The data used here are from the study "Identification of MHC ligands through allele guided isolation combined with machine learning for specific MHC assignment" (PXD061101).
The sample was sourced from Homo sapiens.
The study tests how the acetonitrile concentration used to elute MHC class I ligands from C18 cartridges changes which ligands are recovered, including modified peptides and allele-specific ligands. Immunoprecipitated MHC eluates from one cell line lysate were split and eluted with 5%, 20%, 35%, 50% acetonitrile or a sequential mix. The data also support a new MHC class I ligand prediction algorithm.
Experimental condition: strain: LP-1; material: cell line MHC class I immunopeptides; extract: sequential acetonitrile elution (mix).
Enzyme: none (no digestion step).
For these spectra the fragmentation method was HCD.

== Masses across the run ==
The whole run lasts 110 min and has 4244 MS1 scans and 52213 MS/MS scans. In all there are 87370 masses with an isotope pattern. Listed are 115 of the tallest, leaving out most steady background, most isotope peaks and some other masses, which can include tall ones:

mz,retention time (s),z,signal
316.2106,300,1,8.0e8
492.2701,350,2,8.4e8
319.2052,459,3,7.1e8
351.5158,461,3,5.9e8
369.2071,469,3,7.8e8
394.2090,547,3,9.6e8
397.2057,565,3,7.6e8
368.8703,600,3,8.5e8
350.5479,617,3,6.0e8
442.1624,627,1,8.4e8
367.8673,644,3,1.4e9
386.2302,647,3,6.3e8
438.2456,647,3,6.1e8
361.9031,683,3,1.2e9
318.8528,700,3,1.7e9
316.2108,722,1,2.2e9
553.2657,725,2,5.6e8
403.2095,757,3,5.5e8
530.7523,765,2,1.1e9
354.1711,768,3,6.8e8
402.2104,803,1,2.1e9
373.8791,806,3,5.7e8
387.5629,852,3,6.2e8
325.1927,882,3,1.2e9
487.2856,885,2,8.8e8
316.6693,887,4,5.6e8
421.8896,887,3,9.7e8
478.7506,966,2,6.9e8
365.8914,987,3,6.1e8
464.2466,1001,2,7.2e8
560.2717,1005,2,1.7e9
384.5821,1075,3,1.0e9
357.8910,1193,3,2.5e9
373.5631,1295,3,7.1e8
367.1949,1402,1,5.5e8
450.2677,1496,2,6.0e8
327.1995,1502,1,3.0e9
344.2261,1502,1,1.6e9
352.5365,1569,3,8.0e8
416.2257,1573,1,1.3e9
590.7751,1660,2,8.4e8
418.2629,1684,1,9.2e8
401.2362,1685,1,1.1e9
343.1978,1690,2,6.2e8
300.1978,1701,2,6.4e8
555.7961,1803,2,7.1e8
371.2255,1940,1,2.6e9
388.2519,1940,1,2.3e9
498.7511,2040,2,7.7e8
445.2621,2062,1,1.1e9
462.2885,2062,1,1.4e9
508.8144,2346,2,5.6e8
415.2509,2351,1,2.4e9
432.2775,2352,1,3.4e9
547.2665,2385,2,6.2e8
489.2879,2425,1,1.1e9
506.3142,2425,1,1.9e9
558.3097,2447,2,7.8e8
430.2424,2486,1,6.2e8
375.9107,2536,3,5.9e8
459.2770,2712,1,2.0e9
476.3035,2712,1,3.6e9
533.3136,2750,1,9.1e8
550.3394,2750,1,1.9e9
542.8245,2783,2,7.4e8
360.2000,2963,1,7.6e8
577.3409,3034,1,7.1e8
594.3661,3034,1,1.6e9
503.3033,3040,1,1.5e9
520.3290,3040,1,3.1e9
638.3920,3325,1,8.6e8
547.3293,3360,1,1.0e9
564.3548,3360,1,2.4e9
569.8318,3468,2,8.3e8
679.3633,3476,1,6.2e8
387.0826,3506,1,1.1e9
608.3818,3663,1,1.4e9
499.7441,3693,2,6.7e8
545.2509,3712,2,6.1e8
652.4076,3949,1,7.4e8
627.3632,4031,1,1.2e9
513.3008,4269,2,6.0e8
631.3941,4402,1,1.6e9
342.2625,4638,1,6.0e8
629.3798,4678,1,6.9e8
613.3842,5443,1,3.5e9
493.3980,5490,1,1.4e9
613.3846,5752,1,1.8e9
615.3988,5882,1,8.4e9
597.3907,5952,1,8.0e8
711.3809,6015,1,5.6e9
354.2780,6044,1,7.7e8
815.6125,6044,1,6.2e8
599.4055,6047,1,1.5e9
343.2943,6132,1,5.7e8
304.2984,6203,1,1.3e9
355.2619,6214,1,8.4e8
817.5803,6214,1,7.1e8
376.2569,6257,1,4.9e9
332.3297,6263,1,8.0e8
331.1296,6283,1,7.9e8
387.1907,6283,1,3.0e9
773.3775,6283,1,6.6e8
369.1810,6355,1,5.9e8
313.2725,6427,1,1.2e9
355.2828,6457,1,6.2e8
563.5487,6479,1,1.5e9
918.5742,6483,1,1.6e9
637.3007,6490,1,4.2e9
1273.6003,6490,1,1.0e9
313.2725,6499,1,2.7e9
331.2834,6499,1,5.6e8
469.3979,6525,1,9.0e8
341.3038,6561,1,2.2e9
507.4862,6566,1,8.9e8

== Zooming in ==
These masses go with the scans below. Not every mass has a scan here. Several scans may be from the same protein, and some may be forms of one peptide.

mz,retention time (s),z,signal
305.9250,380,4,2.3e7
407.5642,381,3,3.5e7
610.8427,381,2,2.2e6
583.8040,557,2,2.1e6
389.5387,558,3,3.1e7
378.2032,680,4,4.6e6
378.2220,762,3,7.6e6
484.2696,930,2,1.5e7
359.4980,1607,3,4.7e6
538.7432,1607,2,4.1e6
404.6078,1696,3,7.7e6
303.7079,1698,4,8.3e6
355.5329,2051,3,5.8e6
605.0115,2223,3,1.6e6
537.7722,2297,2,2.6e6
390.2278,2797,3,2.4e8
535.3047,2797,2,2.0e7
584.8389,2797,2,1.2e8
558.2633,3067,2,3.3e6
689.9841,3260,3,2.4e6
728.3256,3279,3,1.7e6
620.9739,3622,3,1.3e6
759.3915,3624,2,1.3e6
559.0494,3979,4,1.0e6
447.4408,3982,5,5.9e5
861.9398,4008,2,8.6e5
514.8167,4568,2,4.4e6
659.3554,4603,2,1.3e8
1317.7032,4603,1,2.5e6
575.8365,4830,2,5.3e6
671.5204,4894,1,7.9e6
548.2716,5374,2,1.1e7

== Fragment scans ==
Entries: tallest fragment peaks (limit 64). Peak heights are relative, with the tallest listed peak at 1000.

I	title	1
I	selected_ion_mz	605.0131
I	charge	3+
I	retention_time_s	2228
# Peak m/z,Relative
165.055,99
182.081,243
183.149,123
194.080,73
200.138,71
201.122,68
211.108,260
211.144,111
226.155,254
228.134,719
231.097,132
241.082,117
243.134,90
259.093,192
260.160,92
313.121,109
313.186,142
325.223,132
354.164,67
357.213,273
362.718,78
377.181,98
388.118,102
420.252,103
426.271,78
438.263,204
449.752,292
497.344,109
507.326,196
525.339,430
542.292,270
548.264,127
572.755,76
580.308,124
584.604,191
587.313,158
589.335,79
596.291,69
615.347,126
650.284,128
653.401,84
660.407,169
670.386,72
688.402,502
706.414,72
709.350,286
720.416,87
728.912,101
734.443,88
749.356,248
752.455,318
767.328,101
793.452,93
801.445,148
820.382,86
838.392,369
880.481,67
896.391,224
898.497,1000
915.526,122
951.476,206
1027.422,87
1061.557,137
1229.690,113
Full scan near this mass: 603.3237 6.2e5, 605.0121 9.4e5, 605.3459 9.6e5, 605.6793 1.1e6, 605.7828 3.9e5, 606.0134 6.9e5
Possible identities:
#1 VQPKVTVYPSKTQPLQ | fairly high
Peak assignments: 200.138 -> a_2; 211.108 -> b_2-NH3; 228.134 -> b_2; 243.134 -> y_2-NH3; 260.160 -> y_2; 313.186 -> internal-PSK; 325.223 -> internal-PKV; 357.213 -> y_3; 426.271 -> internal-PKVT; 449.752 -> y_8²⁺; 525.339 -> internal-PKVTV; 542.292 -> internal-PSKTQ; 653.401 -> b_6; 688.402 -> internal-PKVTVY; 728.912 -> b_13²⁺; 793.452 -> y_14²⁺; 801.445 -> y_7; 880.481 -> y_8-H2O; 898.497 -> y_8; 915.526 -> b_8; 1061.557 -> y_9

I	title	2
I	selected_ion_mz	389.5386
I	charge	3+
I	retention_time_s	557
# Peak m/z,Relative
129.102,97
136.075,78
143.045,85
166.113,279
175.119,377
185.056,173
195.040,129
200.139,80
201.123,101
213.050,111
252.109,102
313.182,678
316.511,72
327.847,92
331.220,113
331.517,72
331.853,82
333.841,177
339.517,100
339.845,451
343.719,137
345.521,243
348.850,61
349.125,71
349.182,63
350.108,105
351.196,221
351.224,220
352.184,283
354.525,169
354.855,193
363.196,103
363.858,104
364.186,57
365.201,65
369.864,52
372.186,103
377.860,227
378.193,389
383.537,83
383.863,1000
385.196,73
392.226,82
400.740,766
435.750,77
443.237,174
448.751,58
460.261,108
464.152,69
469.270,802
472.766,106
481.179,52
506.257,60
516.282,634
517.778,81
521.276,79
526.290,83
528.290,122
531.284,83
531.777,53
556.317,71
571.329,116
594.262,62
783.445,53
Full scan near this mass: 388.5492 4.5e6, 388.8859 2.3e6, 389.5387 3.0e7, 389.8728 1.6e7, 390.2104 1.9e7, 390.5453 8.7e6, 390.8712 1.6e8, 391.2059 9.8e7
Possible identities:
#1 DNHNLIERR | high
Peak assignments: 166.113 -> y_2²⁺; 175.119 -> y_1; 213.050 -> b_2-NH3; 252.109 -> internal-NH; 313.182 -> y_7³⁺; 331.220 -> y_2; 343.719 -> y_5²⁺; 349.125 -> b_3-H2O; 350.108 -> b_3-NH3; 351.196 -> y_8³⁺; 383.537 -> precursor-H2O³⁺; 383.863 -> precursor-NH3³⁺; 392.226 -> y_6-NH3²⁺; 400.740 -> y_6²⁺; 443.237 -> y_3-NH3; 460.261 -> y_3; 464.152 -> b_4-NH3; 469.270 -> y_7²⁺; 481.179 -> b_4; 517.778 -> y_8-NH3²⁺; 526.290 -> y_8²⁺; 556.317 -> y_4-NH3; 594.262 -> b_5; 783.445 -> y_6-NH3

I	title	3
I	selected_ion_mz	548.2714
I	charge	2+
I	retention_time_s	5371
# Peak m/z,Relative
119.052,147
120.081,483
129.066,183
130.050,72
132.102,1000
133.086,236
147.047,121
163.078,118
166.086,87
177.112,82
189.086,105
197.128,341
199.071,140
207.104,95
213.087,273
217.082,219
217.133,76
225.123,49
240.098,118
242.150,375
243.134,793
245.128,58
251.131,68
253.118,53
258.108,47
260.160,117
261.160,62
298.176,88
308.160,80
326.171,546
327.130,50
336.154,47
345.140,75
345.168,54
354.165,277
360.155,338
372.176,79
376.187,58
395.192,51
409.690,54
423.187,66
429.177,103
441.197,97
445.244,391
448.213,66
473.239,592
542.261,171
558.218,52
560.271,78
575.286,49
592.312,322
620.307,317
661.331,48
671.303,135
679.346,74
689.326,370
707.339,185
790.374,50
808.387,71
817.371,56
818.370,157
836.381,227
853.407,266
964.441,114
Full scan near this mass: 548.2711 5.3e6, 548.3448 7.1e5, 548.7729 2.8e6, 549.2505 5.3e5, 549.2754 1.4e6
Possible identities:
#1 FPDLFSEQL | fairly high
Peak assignments: 120.081 -> imm F; 132.102 -> y_1; 189.086 -> internal-SE-CO; 199.071 -> internal-SE-H2O; 213.087 -> internal-PD; 217.082 -> internal-SE; 217.133 -> a_2; 240.098 -> internal-EQ-H2O; 242.150 -> y_2-H2O; 243.134 -> y_2-NH3; 245.128 -> b_2; 258.108 -> internal-EQ; 260.160 -> y_2; 261.160 -> internal-LF; 326.171 -> internal-PDL; 327.130 -> internal-SEQ-H2O; 345.140 -> internal-SEQ; 360.155 -> b_3; 372.176 -> y_3-NH3; 376.187 -> internal-DLF; 445.244 -> a_4; 473.239 -> b_4; 560.271 -> internal-PDLFS; 592.312 -> a_5; 620.307 -> b_5; 679.346 -> a_6; 689.326 -> b_6-H2O; 707.339 -> b_6; 808.387 -> a_7; 818.370 -> b_7-H2O; 836.381 -> b_7; 964.441 -> b_8

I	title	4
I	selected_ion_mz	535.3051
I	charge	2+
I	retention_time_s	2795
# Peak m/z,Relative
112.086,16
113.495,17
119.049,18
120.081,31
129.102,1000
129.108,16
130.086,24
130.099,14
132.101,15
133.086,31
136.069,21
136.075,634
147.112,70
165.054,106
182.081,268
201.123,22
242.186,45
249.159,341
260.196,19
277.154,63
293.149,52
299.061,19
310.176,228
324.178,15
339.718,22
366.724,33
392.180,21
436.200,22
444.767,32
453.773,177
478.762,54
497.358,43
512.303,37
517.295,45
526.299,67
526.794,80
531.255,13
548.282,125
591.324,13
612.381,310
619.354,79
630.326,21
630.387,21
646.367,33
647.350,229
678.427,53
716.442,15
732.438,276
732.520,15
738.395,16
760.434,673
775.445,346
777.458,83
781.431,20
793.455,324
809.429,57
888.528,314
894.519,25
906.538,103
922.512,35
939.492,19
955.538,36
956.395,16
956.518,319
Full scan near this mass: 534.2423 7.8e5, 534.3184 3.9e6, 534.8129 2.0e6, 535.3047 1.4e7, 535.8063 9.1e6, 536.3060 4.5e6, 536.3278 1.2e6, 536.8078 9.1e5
Possible identities:
#1 LYDRVLKY | high
Peak assignments: 112.086 -> imm R-NH3; 136.075 -> imm Y; 182.081 -> y_1; 242.186 -> internal-LK; 249.159 -> a_2; 277.154 -> b_2; 293.149 -> y_2-NH3; 310.176 -> y_2; 324.178 -> b_5²⁺; 339.718 -> y_5²⁺; 392.180 -> b_3; 444.767 -> b_7²⁺; 478.762 -> y_7²⁺; 497.358 -> internal-RVLK; 526.299 -> precursor-H2O²⁺; 526.794 -> precursor-NH3²⁺; 531.255 -> b_4-NH3; 548.282 -> b_4; 619.354 -> a_5; 630.326 -> b_5-NH3; 647.350 -> b_5; 678.427 -> y_5; 732.438 -> a_6; 760.434 -> b_6; 775.445 -> y_6-H2O; 793.455 -> y_6; 888.528 -> b_7; 939.492 -> y_7-NH3; 956.518 -> y_7

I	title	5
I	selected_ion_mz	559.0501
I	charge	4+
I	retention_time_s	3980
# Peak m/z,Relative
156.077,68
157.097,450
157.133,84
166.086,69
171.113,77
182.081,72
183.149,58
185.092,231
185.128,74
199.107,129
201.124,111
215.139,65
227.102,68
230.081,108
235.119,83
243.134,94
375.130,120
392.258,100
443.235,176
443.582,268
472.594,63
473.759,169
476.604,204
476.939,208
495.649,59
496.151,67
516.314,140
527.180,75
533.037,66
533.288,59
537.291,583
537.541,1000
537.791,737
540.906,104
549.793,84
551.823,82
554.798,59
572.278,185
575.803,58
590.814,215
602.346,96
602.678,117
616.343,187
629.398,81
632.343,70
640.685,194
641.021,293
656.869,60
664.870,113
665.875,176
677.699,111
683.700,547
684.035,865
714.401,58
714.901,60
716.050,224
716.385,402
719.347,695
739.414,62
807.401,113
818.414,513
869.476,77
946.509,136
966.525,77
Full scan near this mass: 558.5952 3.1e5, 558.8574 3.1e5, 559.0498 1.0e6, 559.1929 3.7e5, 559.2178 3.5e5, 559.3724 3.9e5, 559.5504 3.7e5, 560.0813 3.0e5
Possible identities:
#1 SPEDLERLLPHKVFEGNRP | high
Peak assignments: 157.097 -> a_2; 185.092 -> b_2; 443.235 -> y_4; 472.594 -> b_12³⁺; 473.759 -> y_8²⁺; 533.288 -> y_9-H2O²⁺; 537.291 -> y_18⁴⁺; 537.541 -> y_18⁴⁺ iso1; 537.791 -> y_18⁴⁺ iso2; 572.278 -> y_5; 575.803 -> b_10²⁺; 590.814 -> y_10²⁺; 602.346 -> y_15³⁺; 602.678 -> y_15³⁺ iso1; 640.685 -> y_16³⁺; 641.021 -> y_16³⁺ iso1; 683.700 -> y_17³⁺; 684.035 -> y_17³⁺ iso1; 716.050 -> y_18³⁺; 716.385 -> y_18³⁺ iso1; 719.347 -> y_6; 818.414 -> y_7; 946.509 -> y_8

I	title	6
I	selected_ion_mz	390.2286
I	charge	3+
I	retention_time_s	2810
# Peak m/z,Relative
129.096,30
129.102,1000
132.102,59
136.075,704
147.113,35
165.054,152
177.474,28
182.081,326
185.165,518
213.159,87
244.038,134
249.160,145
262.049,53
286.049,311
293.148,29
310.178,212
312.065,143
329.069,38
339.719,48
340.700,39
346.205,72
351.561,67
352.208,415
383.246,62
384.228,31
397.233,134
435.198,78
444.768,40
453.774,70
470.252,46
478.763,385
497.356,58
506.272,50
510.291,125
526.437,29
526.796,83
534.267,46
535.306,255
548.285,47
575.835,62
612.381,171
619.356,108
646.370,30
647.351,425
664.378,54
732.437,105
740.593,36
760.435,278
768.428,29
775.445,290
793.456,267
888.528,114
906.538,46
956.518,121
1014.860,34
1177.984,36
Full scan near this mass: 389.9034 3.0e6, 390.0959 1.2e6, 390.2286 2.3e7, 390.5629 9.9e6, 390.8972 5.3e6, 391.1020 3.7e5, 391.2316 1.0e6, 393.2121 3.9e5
Relative to scan 4, this peptide measures about 99.07 Da heavier. The peaks in common include scan 4's y_1, y_2, y_5²⁺, y_6, y_7 and y_7²⁺. Moved by the same mass: scan 4's b_4 to 647.351 (b_5 here).
Possible identities:
#1 VLYDRVLKY | high
Peak assignments: 136.075 -> imm Y; 182.081 -> y_1; 185.165 -> a_2; 213.159 -> b_2; 293.148 -> y_2-NH3; 310.178 -> y_2; 339.719 -> y_5²⁺; 384.228 -> precursor-H2O³⁺; 397.233 -> y_6²⁺; 435.198 -> internal-YDR; 470.252 -> y_7-NH3²⁺; 478.763 -> y_7²⁺; 497.356 -> internal-RVLK; 526.796 -> y_8-NH3²⁺; 534.267 -> internal-YDRV; 535.306 -> y_8²⁺; 548.285 -> internal-LYDR; 619.356 -> a_5; 647.351 -> b_5; 775.445 -> y_6-H2O; 793.456 -> y_6; 956.518 -> y_7

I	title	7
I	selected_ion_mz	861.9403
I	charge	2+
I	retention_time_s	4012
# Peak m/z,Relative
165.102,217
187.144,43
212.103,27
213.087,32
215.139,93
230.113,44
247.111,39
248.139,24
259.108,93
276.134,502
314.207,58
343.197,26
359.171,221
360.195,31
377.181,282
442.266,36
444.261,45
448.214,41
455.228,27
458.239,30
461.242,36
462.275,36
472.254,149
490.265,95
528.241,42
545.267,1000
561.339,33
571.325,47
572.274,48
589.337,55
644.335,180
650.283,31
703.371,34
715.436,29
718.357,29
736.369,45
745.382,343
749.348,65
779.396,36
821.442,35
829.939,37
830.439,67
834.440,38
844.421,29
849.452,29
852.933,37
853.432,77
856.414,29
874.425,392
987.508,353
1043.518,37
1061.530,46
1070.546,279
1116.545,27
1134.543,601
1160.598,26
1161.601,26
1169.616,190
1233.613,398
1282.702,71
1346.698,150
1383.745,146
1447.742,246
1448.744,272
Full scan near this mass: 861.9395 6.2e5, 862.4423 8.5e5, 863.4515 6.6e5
Possible identities:
#1 FQTLVM[Oxidation]LETVPRSGE | high
Peak assignments: 187.144 -> internal-TL-CO; 212.103 -> internal-QT-H2O; 215.139 -> internal-TL; 230.113 -> internal-QT; 247.111 -> internal-VM[Oxidation]; 248.139 -> a_2; 259.108 -> b_2-NH3; 276.134 -> b_2; 314.207 -> internal-TLV; 343.197 -> internal-QTL; 359.171 -> b_3-H2O; 360.195 -> internal-LVM[Oxidation]; 377.181 -> b_3; 442.266 -> internal-QTLV; 448.214 -> y_4; 461.242 -> internal-TLVM[Oxidation]; 472.254 -> b_4-H2O; 490.265 -> b_4; 528.241 -> y_5-NH3; 545.267 -> y_5; 561.339 -> a_5; 571.325 -> b_5-H2O; 589.337 -> b_5; 644.335 -> y_6; 718.357 -> b_6-H2O; 736.369 -> b_6; 745.382 -> y_7; 829.939 -> precursor-CH4SO²⁺; 830.439 -> precursor-CH4SO²⁺ iso1; 849.452 -> b_7; 852.933 -> precursor-H2O²⁺; 853.432 -> precursor-NH3²⁺; 856.414 -> y_8-H2O; 874.425 -> y_8; 987.508 -> y_9; 1061.530 -> b_9-H2O; 1070.546 -> y_10-CH4SO; 1134.543 -> y_10; 1160.598 -> b_10-H2O; 1161.601 -> b_10-H2O iso1; 1169.616 -> y_11-CH4SO; 1233.613 -> y_11; 1282.702 -> y_12-CH4SO; 1346.698 -> y_12; 1383.745 -> y_13-CH4SO; 1447.742 -> y_13; 1448.744 -> y_13 iso1

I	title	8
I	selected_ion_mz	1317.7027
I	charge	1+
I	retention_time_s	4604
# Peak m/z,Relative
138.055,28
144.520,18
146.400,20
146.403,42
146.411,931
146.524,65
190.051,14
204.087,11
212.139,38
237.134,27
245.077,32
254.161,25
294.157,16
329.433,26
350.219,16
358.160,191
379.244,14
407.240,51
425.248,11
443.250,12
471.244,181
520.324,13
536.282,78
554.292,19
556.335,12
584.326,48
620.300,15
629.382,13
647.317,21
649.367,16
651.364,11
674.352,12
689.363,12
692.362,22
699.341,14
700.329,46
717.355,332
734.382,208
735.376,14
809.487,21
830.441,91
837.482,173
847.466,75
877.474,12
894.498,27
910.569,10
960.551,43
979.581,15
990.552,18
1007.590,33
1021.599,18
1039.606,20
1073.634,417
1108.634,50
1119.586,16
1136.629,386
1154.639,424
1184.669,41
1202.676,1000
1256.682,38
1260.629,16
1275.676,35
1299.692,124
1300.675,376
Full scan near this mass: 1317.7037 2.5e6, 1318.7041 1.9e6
Possible identities:
#1 DEIILPRGLEY | high
Peak assignments: 245.077 -> b_2; 254.161 -> internal-PR; 358.160 -> b_3; 443.250 -> a_4; 471.244 -> b_4; 556.335 -> a_5; 584.326 -> b_5; 620.300 -> y_5-NH3; 717.355 -> y_6-NH3; 734.382 -> y_6; 809.487 -> a_7; 830.441 -> y_7-NH3; 837.482 -> b_7; 847.466 -> y_7; 877.474 -> b_8-NH3; 894.498 -> b_8; 960.551 -> y_8; 990.552 -> b_9-NH3; 1007.590 -> b_9; 1073.634 -> y_9; 1108.634 -> a_10; 1136.629 -> b_10; 1184.669 -> y_10-H2O; 1202.676 -> y_10; 1299.692 -> precursor-H2O; 1300.675 -> precursor-NH3

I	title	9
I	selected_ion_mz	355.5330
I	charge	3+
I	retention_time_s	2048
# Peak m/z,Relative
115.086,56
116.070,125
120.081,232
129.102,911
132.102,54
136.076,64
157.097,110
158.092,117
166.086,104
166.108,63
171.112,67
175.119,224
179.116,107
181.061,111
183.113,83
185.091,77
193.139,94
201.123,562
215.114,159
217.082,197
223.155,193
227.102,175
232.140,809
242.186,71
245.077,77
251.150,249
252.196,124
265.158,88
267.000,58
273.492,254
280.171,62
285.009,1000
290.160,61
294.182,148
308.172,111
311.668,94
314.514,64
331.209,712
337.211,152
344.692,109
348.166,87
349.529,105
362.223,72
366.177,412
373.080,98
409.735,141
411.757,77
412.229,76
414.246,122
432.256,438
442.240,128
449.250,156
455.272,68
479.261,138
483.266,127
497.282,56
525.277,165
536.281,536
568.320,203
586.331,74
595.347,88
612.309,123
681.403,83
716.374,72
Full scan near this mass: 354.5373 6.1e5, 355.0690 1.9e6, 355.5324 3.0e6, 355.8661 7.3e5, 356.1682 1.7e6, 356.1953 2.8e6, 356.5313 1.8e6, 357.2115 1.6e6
Possible identities:
#1 DIHLGPTVGR | high
Peak assignments: 129.102 -> internal-VG-CO; 157.097 -> internal-VG; 158.092 -> y_1-NH3; 166.108 -> y_3²⁺; 171.112 -> internal-LG; 175.119 -> y_1; 201.123 -> a_2; 215.114 -> y_2-NH3; 223.155 -> internal-IH-CO; 232.140 -> y_2; 251.150 -> internal-IH; 265.158 -> y_5²⁺; 308.172 -> internal-HLG; 331.209 -> y_3; 348.166 -> b_3-H2O; 349.529 -> precursor-H2O³⁺; 366.177 -> b_3; 409.735 -> y_8-H2O²⁺; 414.246 -> y_4-H2O; 432.256 -> y_4; 479.261 -> b_4; 536.281 -> b_5; 568.320 -> y_6-H2O; 586.331 -> y_6; 681.403 -> y_7-H2O; 716.374 -> b_7-H2O

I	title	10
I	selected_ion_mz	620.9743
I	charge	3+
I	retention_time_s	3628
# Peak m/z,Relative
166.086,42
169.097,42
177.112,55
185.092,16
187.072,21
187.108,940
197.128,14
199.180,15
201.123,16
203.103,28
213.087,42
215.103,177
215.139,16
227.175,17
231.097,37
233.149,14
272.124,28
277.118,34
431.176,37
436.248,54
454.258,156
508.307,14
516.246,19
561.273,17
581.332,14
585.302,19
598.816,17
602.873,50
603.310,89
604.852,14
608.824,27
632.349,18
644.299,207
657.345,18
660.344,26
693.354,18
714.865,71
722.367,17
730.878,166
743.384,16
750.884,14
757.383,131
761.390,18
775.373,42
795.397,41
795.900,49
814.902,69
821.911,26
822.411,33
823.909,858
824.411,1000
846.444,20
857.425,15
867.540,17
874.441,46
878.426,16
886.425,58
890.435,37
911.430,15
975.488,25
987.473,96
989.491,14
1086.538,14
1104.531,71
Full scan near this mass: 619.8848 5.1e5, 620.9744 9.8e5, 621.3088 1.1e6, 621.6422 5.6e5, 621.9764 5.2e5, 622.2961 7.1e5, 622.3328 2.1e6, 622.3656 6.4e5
Possible identities:
#1 DVGEFRAVTELGRPDAE | high
Peak assignments: 185.092 -> internal-PD-CO; 187.072 -> internal-GE; 187.108 -> a_2; 201.123 -> internal-VT; 203.103 -> internal-TE-CO; 213.087 -> internal-PD; 215.103 -> b_2; 231.097 -> internal-TE; 272.124 -> b_3; 277.118 -> internal-EF; 431.176 -> y_4; 644.299 -> y_6; 657.345 -> y_12²⁺; 722.367 -> y_13-NH3²⁺; 730.878 -> y_13²⁺; 757.383 -> y_7; 775.373 -> b_7; 795.397 -> y_14²⁺; 795.900 -> y_14²⁺ iso1; 814.902 -> y_15-H2O²⁺; 821.911 -> b_15²⁺; 822.411 -> b_15²⁺ iso1; 823.909 -> y_15²⁺; 824.411 -> y_15²⁺ iso1; 846.444 -> a_8; 857.425 -> b_16²⁺; 874.441 -> b_8; 886.425 -> y_8; 975.488 -> b_9; 987.473 -> y_9; 1086.538 -> y_10; 1104.531 -> b_10

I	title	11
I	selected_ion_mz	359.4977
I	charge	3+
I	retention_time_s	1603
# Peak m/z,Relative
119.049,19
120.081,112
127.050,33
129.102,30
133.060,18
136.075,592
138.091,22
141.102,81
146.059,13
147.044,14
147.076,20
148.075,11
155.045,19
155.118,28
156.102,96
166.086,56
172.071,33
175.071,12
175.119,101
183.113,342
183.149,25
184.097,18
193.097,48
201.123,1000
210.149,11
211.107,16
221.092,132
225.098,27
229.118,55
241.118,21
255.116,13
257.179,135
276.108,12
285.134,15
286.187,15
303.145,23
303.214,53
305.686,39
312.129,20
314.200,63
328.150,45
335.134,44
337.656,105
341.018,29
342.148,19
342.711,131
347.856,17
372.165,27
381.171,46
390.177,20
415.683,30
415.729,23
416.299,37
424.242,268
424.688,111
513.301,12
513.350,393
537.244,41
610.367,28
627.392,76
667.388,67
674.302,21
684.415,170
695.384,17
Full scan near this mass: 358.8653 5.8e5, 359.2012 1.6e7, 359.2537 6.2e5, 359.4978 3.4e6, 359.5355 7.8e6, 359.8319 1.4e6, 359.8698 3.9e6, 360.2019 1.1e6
Possible identities:
#1 EVSSHFSHF | high
Peak assignments: 120.081 -> imm F; 148.075 -> y_1-H2O; 166.086 -> y_1; 201.123 -> a_2; 211.107 -> b_2-H2O; 229.118 -> b_2; 285.134 -> y_2-H2O; 303.145 -> y_2; 312.129 -> internal-SSH; 337.656 -> y_5²⁺; 372.165 -> y_3-H2O; 381.171 -> y_6²⁺; 390.177 -> y_3; 415.683 -> y_7-H2O²⁺; 424.688 -> y_7²⁺; 537.244 -> y_4; 674.302 -> y_5

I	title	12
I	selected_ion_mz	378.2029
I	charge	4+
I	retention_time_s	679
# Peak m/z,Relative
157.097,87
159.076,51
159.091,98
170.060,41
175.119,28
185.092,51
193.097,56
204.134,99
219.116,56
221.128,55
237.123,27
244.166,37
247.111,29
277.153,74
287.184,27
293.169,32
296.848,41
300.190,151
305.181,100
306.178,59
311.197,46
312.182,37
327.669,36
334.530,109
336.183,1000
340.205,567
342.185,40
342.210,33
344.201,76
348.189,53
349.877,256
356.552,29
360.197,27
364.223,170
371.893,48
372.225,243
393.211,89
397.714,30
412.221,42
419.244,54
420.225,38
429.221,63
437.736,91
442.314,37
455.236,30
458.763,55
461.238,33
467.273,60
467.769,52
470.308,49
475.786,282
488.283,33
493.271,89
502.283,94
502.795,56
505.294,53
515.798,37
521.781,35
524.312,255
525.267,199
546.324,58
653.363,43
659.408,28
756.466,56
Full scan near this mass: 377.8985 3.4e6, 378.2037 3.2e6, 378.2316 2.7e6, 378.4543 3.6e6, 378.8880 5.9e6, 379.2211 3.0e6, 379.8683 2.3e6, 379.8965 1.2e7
Possible identities:
#1 RVRSGDWKGYTGK | high
Peak assignments: 159.091 -> imm W; 204.134 -> y_2; 305.181 -> y_3; 327.669 -> b_6-NH3²⁺; 336.183 -> b_6²⁺; 348.189 -> b_9³⁺; 420.225 -> y_7²⁺; 429.221 -> b_7²⁺; 455.236 -> b_12³⁺; 493.271 -> b_8²⁺; 521.781 -> b_9²⁺; 525.267 -> y_5; 653.363 -> y_6

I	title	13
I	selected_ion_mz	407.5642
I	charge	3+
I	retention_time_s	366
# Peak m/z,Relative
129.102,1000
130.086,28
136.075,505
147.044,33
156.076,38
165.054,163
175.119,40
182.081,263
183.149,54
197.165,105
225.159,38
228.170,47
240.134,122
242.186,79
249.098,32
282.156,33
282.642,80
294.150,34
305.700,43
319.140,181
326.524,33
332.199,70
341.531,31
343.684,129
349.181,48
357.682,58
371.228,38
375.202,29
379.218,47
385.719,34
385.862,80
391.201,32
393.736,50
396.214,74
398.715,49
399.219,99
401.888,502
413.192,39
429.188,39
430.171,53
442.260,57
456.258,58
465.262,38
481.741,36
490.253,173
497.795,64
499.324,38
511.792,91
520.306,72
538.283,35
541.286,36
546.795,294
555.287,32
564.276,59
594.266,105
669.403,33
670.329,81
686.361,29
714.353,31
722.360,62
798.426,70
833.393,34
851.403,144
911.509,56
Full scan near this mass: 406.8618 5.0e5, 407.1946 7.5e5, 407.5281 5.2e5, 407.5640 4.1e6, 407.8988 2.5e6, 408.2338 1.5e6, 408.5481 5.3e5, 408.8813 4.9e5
Possible identities:
#1 KLKEKFQHY | high
Peak assignments: 136.075 -> imm Y; 182.081 -> y_1; 225.159 -> b_2-NH3; 242.186 -> b_2; 305.700 -> b_5-NH3²⁺; 319.140 -> y_2; 371.228 -> internal-LKE; 401.888 -> precursor-NH3³⁺; 413.192 -> internal-FQH; 429.188 -> y_3-H2O; 430.171 -> y_3-NH3; 481.741 -> y_7-NH3²⁺; 490.253 -> y_7²⁺; 499.324 -> b_4; 511.792 -> b_8-NH3²⁺; 520.306 -> b_8²⁺; 538.283 -> y_8-NH3²⁺; 541.286 -> internal-KFQH; 546.795 -> y_8²⁺; 594.266 -> y_4; 722.360 -> y_5; 833.393 -> y_6-H2O; 851.403 -> y_6

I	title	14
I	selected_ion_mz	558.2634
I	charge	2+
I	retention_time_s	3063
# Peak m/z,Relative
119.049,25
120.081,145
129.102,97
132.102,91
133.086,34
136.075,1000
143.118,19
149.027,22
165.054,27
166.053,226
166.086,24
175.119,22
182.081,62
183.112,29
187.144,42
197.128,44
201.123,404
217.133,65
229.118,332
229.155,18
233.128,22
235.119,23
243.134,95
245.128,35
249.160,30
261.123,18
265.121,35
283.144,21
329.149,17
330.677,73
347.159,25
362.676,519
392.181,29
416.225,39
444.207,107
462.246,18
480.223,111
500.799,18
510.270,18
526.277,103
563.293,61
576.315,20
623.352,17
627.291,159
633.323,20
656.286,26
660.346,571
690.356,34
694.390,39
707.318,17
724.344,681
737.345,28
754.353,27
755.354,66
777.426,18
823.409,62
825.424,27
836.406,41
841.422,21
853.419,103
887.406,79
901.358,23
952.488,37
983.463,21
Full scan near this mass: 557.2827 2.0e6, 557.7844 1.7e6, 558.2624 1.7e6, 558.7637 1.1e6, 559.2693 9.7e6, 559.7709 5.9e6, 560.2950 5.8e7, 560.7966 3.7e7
Possible identities:
#1 DLYPFGTM[Oxidation]R | high
Peak assignments: 120.081 -> imm F; 136.075 -> imm Y; 175.119 -> y_1; 201.123 -> a_2; 217.133 -> internal-PF-CO; 229.118 -> b_2; 233.128 -> internal-YP-CO; 245.128 -> internal-PF; 261.123 -> internal-YP; 330.677 -> y_6-CH4SO²⁺; 362.676 -> y_6²⁺; 392.181 -> b_3; 416.225 -> y_4-CH4SO; 444.207 -> y_7²⁺; 480.223 -> y_4; 563.293 -> y_5-CH4SO; 627.291 -> y_5; 660.346 -> y_6-CH4SO; 707.318 -> y_6-NH3; 724.344 -> y_6; 823.409 -> y_7-CH4SO; 887.406 -> y_7; 983.463 -> y_8-NH3

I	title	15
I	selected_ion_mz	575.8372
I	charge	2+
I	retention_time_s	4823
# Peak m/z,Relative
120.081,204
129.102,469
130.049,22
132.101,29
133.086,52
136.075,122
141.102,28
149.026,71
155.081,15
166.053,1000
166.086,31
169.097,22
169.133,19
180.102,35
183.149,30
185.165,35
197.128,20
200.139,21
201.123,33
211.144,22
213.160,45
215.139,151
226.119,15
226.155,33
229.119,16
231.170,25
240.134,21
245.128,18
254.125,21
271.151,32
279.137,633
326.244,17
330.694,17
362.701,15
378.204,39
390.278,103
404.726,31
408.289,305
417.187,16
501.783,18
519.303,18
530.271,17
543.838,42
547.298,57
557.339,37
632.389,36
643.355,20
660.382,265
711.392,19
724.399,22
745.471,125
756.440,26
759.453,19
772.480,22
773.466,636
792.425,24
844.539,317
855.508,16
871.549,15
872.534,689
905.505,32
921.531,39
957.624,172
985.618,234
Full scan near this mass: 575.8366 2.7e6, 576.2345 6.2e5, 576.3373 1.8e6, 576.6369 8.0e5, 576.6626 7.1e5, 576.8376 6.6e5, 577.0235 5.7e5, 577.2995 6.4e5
Possible identities:
#1 NRYLLLVLM[Oxidation] | high
Peak assignments: 136.075 -> imm Y; 166.053 -> y_1; 185.165 -> internal-LV-CO; 213.160 -> internal-LV; 215.139 -> y_2-CH4SO; 254.125 -> b_2-NH3; 271.151 -> b_2; 279.137 -> y_2; 326.244 -> internal-LLV; 330.694 -> b_5²⁺; 378.204 -> y_3; 417.187 -> b_3-NH3; 519.303 -> a_4; 530.271 -> b_4-NH3; 543.838 -> precursor-CH4SO²⁺; 547.298 -> b_4; 632.389 -> a_5; 643.355 -> b_5-NH3; 660.382 -> b_5; 745.471 -> a_6; 756.440 -> b_6-NH3; 773.466 -> b_6; 844.539 -> a_7; 855.508 -> b_7-NH3; 872.534 -> b_7; 957.624 -> a_8; 985.618 -> b_8

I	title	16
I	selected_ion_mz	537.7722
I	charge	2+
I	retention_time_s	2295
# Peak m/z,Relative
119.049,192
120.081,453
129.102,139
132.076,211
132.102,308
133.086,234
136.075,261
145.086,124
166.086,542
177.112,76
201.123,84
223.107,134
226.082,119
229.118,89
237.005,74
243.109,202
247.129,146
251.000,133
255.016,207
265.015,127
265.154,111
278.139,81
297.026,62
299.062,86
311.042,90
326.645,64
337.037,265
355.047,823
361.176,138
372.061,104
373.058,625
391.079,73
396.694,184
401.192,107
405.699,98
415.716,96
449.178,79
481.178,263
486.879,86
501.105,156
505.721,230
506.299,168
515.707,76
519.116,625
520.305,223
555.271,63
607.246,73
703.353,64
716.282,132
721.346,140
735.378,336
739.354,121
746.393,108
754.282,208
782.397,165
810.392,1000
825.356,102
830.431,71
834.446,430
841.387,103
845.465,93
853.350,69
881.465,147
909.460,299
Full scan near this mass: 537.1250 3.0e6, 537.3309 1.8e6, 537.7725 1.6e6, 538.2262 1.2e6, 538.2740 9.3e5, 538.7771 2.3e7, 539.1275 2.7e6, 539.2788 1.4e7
Possible identities:
#1 RPM[Oxidation]PGPSAVF | fairly high
Peak assignments: 120.081 -> imm F; 166.086 -> y_1; 265.154 -> y_2; 278.139 -> b_5²⁺; 361.176 -> b_7-H2O²⁺; 396.694 -> b_8-H2O²⁺; 401.192 -> b_3; 405.699 -> b_8²⁺; 555.271 -> b_5; 721.346 -> b_7-H2O; 739.354 -> b_7; 746.393 -> b_8-CH4SO; 782.397 -> a_8; 810.392 -> b_8; 845.465 -> b_9-CH4SO; 881.465 -> a_9; 909.460 -> b_9

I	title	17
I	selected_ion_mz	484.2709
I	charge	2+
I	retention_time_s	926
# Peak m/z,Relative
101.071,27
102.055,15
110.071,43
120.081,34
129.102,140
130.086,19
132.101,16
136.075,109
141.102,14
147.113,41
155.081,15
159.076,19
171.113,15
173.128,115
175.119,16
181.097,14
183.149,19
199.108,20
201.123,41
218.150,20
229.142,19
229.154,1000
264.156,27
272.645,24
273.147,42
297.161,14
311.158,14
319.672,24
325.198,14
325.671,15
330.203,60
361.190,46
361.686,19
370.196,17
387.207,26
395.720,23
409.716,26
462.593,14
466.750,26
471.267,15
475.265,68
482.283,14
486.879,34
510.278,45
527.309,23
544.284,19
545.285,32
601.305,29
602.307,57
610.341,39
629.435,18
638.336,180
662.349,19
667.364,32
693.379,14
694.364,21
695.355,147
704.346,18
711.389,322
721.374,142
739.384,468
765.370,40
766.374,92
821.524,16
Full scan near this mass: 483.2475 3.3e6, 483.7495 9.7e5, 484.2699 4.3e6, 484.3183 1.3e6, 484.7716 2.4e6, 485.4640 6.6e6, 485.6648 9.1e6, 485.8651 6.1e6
Possible identities:
#1 APRGGAQTPL | fairly high
Peak assignments: 101.071 -> imm Q; 132.101 -> y_1; 141.102 -> a_2; 171.113 -> internal-TP-CO; 181.097 -> internal-TP-H2O; 199.108 -> internal-TP; 229.154 -> y_2; 311.158 -> b_7-NH3²⁺; 319.672 -> b_7²⁺; 325.198 -> b_3; 330.203 -> y_3; 361.190 -> b_8-H2O²⁺; 361.686 -> b_8-NH3²⁺; 370.196 -> b_8²⁺; 409.716 -> b_9-H2O²⁺; 475.265 -> precursor-H2O²⁺; 482.283 -> a_6; 510.278 -> b_6; 610.341 -> a_7; 638.336 -> b_7; 711.389 -> a_8; 721.374 -> b_8-H2O; 739.384 -> b_8

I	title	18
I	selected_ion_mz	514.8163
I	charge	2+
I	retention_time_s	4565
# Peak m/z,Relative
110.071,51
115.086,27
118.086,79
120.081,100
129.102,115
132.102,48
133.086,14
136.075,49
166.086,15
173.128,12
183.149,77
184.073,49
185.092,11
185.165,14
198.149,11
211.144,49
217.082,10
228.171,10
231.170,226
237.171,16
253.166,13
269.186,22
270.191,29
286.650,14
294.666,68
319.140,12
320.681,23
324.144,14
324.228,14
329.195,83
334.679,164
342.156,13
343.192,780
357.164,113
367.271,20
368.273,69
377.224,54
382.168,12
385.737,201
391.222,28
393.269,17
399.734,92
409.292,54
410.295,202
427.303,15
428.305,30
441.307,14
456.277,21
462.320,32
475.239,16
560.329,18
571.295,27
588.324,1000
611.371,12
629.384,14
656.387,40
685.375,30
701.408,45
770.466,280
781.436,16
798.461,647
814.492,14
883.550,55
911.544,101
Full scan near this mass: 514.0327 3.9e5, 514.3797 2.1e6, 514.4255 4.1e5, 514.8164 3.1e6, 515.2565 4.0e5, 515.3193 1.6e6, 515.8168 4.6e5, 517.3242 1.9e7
Possible identities:
#1 TLLLEDILV | high
Peak assignments: 118.086 -> y_1; 231.170 -> y_2; 441.307 -> b_4; 588.324 -> y_5; 685.375 -> b_6; 701.408 -> y_6; 770.466 -> a_7; 798.461 -> b_7; 814.492 -> y_7; 883.550 -> a_8; 911.544 -> b_8

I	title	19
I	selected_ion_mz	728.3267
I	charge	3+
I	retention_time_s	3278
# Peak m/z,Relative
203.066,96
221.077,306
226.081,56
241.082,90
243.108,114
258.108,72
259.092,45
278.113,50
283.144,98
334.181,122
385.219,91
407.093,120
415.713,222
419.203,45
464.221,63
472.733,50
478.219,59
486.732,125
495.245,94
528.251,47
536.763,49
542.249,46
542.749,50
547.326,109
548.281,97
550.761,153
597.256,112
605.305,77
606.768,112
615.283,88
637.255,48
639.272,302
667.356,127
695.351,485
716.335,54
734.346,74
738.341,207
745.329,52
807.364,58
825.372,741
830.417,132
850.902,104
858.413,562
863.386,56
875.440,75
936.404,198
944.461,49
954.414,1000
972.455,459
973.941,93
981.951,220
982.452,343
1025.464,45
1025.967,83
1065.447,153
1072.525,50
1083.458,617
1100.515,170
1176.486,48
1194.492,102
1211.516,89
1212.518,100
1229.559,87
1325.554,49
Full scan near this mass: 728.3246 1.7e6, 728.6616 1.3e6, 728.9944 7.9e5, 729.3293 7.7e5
Possible identities:
#1 LDRYFYNQEESVRFDSD | high
Peak assignments: 203.066 -> y_2-H2O; 221.077 -> y_2; 241.082 -> internal-EE-H2O; 243.108 -> internal-NQ; 258.108 -> internal-QE; 259.092 -> internal-EE; 278.113 -> internal-YN; 385.219 -> b_3; 419.203 -> internal-RFD; 478.219 -> b_7-NH3²⁺; 486.732 -> b_7²⁺; 542.249 -> b_8-NH3²⁺; 542.749 -> b_8-NH3²⁺ iso1; 548.281 -> b_4; 550.761 -> b_8²⁺; 597.256 -> y_10-H2O²⁺; 606.768 -> b_9-NH3²⁺; 615.283 -> b_9²⁺; 639.272 -> y_5; 667.356 -> a_5; 695.351 -> b_5; 738.341 -> y_6; 807.364 -> y_7-H2O; 825.372 -> y_7; 830.417 -> a_6; 850.902 -> b_13²⁺; 858.413 -> b_6; 936.404 -> y_8-H2O; 944.461 -> a_7; 954.414 -> y_8; 972.455 -> b_7; 981.951 -> b_15²⁺; 982.452 -> b_15²⁺ iso1; 1025.464 -> b_16²⁺; 1025.967 -> b_16²⁺ iso1; 1065.447 -> y_9-H2O; 1072.525 -> a_8; 1083.458 -> y_9; 1100.515 -> b_8; 1194.492 -> y_10-NH3; 1211.516 -> y_10; 1212.518 -> y_10 iso1; 1229.559 -> b_9; 1325.554 -> y_11

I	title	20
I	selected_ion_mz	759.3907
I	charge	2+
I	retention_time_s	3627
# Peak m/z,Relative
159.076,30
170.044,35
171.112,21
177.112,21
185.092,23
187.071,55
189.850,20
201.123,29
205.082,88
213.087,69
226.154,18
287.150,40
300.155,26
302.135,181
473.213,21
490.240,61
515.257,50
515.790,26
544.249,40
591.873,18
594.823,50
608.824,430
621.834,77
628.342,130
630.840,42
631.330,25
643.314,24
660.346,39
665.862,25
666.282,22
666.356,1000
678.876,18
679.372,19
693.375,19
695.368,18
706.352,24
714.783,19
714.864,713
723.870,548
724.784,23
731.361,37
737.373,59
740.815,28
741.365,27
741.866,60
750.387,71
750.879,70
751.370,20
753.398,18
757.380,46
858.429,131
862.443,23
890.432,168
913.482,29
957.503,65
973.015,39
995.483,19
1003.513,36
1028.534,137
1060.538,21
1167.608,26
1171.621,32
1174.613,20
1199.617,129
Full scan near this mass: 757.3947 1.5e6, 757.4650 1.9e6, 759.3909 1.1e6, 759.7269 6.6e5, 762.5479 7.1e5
Possible identities:
#1 GEFRAVTELGRPDA | high
Peak assignments: 159.076 -> a_2; 171.112 -> internal-AV; 185.092 -> internal-PD-CO; 187.071 -> b_2; 201.123 -> internal-VT; 205.082 -> y_2; 213.087 -> internal-PD; 300.155 -> internal-ELG; 302.135 -> y_3; 473.213 -> b_4-NH3; 490.240 -> b_4; 515.257 -> y_5; 544.249 -> b_5-NH3; 608.824 -> b_11²⁺; 628.342 -> y_6; 643.314 -> b_6-NH3; 660.346 -> b_6; 666.356 -> y_12²⁺; 706.352 -> b_13-NH3²⁺; 714.864 -> b_13²⁺; 750.387 -> precursor-H2O²⁺; 750.879 -> precursor-NH3²⁺; 757.380 -> y_7; 858.429 -> y_8; 862.443 -> a_8; 890.432 -> b_8; 957.503 -> y_9; 1003.513 -> b_9; 1028.534 -> y_10; 1060.538 -> b_10; 1167.608 -> y_11-NH3; 1199.617 -> b_11-NH3

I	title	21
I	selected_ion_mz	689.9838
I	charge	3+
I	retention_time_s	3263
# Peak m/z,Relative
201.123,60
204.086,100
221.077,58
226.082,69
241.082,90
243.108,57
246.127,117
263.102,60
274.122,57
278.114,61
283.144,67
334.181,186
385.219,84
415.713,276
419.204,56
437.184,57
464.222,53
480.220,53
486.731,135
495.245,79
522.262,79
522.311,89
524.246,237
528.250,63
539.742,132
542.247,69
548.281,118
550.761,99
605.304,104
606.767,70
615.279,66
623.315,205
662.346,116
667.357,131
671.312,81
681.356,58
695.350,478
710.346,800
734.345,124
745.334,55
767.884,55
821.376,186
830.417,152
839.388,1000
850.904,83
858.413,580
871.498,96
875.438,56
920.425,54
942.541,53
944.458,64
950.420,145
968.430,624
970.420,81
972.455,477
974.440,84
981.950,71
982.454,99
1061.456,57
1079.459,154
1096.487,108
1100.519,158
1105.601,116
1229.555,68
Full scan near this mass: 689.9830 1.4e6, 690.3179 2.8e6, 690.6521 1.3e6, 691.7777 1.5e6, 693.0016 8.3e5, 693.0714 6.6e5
Compared with scan 19, this peptide measures about 115.03 Da lighter. The peaks in common include scan 19's b_7, b_7²⁺, b_8, b_8²⁺, b_9, b_9²⁺, b_13²⁺ and b_15²⁺. Moved by the same mass: that scan's y_5 to 524.246 (y_4 here), y_6 to 623.315 (y_5 here), y_7 to 710.346 (y_6 here), y_8 to 839.388 (y_7 here), y_9 to 968.430 (y_8 here).
Possible identities:
#1 LDRYFYNQEESVRFDS | high
Peak assignments: 201.123 -> a_2; 221.077 -> y_2; 243.108 -> internal-NQ; 263.102 -> internal-FD; 278.114 -> internal-YN; 385.219 -> b_3; 419.204 -> internal-RFD; 486.731 -> b_7²⁺; 524.246 -> y_4; 539.742 -> y_9-H2O²⁺; 542.247 -> b_8-NH3²⁺; 548.281 -> b_4; 550.761 -> b_8²⁺; 605.304 -> y_5-H2O; 606.767 -> b_9-NH3²⁺; 615.279 -> b_9²⁺; 623.315 -> y_5; 667.357 -> a_5; 695.350 -> b_5; 710.346 -> y_6; 821.376 -> y_7-H2O; 830.417 -> a_6; 839.388 -> y_7; 850.904 -> b_13²⁺; 858.413 -> b_6; 920.425 -> y_14²⁺; 944.458 -> a_7; 950.420 -> y_8-H2O; 968.430 -> y_8; 972.455 -> b_7; 981.950 -> b_15²⁺; 982.454 -> b_15²⁺ iso1; 1079.459 -> y_9-NH3; 1096.487 -> y_9; 1100.519 -> b_8; 1229.555 -> b_9

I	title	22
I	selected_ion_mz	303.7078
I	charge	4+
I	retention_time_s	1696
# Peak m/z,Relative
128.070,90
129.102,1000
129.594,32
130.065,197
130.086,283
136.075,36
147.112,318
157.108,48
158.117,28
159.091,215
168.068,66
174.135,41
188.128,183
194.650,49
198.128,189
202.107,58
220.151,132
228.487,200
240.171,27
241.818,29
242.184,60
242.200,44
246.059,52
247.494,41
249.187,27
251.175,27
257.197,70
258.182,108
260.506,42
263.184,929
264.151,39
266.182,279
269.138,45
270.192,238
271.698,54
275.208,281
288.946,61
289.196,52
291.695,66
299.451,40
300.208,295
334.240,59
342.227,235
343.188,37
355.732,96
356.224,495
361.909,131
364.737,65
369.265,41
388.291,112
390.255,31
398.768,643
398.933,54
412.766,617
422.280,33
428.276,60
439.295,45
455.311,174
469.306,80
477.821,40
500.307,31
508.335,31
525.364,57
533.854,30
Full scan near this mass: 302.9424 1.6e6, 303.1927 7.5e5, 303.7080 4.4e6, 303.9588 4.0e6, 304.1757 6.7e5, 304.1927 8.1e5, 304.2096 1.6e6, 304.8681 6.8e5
Possible identities:
#1 RLVRWLLKK | high
Peak assignments: 129.102 -> y_1-H2O; 129.594 -> y_2-NH3²⁺; 130.086 -> y_1-NH3; 147.112 -> y_1; 159.091 -> imm W; 194.650 -> y_3²⁺; 242.184 -> internal-LK; 242.200 -> a_2; 257.197 -> y_2-H2O; 258.182 -> y_2-NH3; 263.184 -> b_4²⁺; 270.192 -> b_2; 275.208 -> y_2; 299.451 -> precursor-NH3⁴⁺; 343.188 -> internal-RW; 356.224 -> b_5²⁺; 369.265 -> b_3; 388.291 -> y_3; 412.766 -> b_6²⁺; 422.280 -> y_6²⁺; 469.306 -> b_7²⁺; 508.335 -> b_4-NH3; 525.364 -> b_4

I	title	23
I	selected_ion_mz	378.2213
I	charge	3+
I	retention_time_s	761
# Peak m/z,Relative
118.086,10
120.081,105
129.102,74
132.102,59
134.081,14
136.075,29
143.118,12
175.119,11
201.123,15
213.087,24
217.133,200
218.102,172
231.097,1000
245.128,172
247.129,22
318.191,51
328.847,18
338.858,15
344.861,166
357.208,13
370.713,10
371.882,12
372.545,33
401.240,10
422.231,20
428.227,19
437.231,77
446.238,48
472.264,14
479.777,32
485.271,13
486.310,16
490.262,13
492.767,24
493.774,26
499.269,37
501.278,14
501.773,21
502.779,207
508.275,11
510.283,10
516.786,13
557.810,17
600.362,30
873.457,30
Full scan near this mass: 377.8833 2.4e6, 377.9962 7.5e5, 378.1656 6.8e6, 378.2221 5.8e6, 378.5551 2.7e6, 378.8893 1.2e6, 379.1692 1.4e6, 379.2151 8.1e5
Possible identities:
#1 KPRAFKGTDL | fairly high
Peak assignments: 120.081 -> imm F; 132.102 -> y_1; 247.129 -> y_2; 372.545 -> precursor-NH3³⁺; 492.767 -> b_9-NH3²⁺; 493.774 -> y_9-H2O²⁺; 501.278 -> b_9²⁺; 502.779 -> y_9²⁺; 600.362 -> b_5

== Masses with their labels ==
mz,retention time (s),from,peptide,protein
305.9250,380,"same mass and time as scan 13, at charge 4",KLKEKFQHY,DCAF13
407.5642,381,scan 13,KLKEKFQHY,DCAF13
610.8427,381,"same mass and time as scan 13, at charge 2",KLKEKFQHY,DCAF13
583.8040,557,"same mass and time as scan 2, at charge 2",DNHNLIERR,TFEB (or a close relative)
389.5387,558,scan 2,DNHNLIERR,TFEB (or a close relative)
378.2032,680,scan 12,RVRSGDWKGYTGK,GPI
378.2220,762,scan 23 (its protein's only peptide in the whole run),KPRAFKGTDL,TIGD2 (rests on one peptide)
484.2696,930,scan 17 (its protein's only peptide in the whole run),APRGGAQTPL,DHRS13 (rests on one peptide)
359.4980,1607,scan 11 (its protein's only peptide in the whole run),EVSSHFSHF,BDP1 (rests on one peptide)
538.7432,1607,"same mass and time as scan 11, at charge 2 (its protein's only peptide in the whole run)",EVSSHFSHF,BDP1 (rests on one peptide)
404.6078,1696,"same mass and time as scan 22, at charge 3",RLVRWLLKK,SREBF2
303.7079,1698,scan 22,RLVRWLLKK,SREBF2
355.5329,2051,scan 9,DIHLGPTVGR,TMPPE
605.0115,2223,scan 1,VQPKVTVYPSKTQPLQ,HLA-DRB1 (or a close relative)
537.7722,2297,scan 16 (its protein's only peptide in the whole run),RPM[Oxidation]PGPSAVF,ATP10D (rests on one peptide)
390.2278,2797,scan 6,VLYDRVLKY,SRP68
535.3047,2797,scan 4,LYDRVLKY,SRP68
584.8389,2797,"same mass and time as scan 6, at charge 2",VLYDRVLKY,SRP68
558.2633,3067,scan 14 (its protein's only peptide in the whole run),DLYPFGTM[Oxidation]R,DDX17 (rests on one peptide)
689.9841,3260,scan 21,LDRYFYNQEESVRFDS,HLA-DRB1
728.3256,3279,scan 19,LDRYFYNQEESVRFDSD,HLA-DRB1
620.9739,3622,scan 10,DVGEFRAVTELGRPDAE,HLA-DRB1
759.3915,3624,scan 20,GEFRAVTELGRPDA,HLA-DRB1
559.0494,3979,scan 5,SPEDLERLLPHKVFEGNRP,GPI
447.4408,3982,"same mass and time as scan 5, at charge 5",SPEDLERLLPHKVFEGNRP,GPI
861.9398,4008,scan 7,FQTLVM[Oxidation]LETVPRSGE,HLA-DRB1 (or a close relative)
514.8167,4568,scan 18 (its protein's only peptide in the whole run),TLLLEDILV,ARHGEF12 (rests on one peptide)
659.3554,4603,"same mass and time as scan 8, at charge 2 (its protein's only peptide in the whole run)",DEIILPRGLEY,TNFRSF17 (rests on one peptide)
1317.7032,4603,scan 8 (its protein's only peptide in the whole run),DEIILPRGLEY,TNFRSF17 (rests on one peptide)
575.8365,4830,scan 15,NRYLLLVLM[Oxidation],SRP68
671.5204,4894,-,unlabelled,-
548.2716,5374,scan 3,FPDLFSEQL,SREBF2

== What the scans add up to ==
- Scans 1, 7, 10, 19, 20 and 21: 6 peptides of HLA class II histocompatibility antigen, DRB1 beta chain (HLA-DRB1, P01911). These scans cover residues 56-88, 124-139 and 184-198 of its 266 residues. 2 of the peptides could also come from a close relative.
- Scans 3 and 22: 2 peptides of Sterol regulatory element-binding protein 2 (SREBF2, Q12772). These scans cover residues 42-50 and 632-640 of its 1141 residues.
- Scans 4, 6 and 15: 3 peptides of Signal recognition particle subunit SRP68 (SRP68, Q9UHB9). These scans cover residues 121-129 and 484-492 of its 627 residues.
- Scans 5 and 12: 2 peptides of Glucose-6-phosphate isomerase (GPI, P06744). These scans cover residues 135-147 and 455-473 of its 558 residues.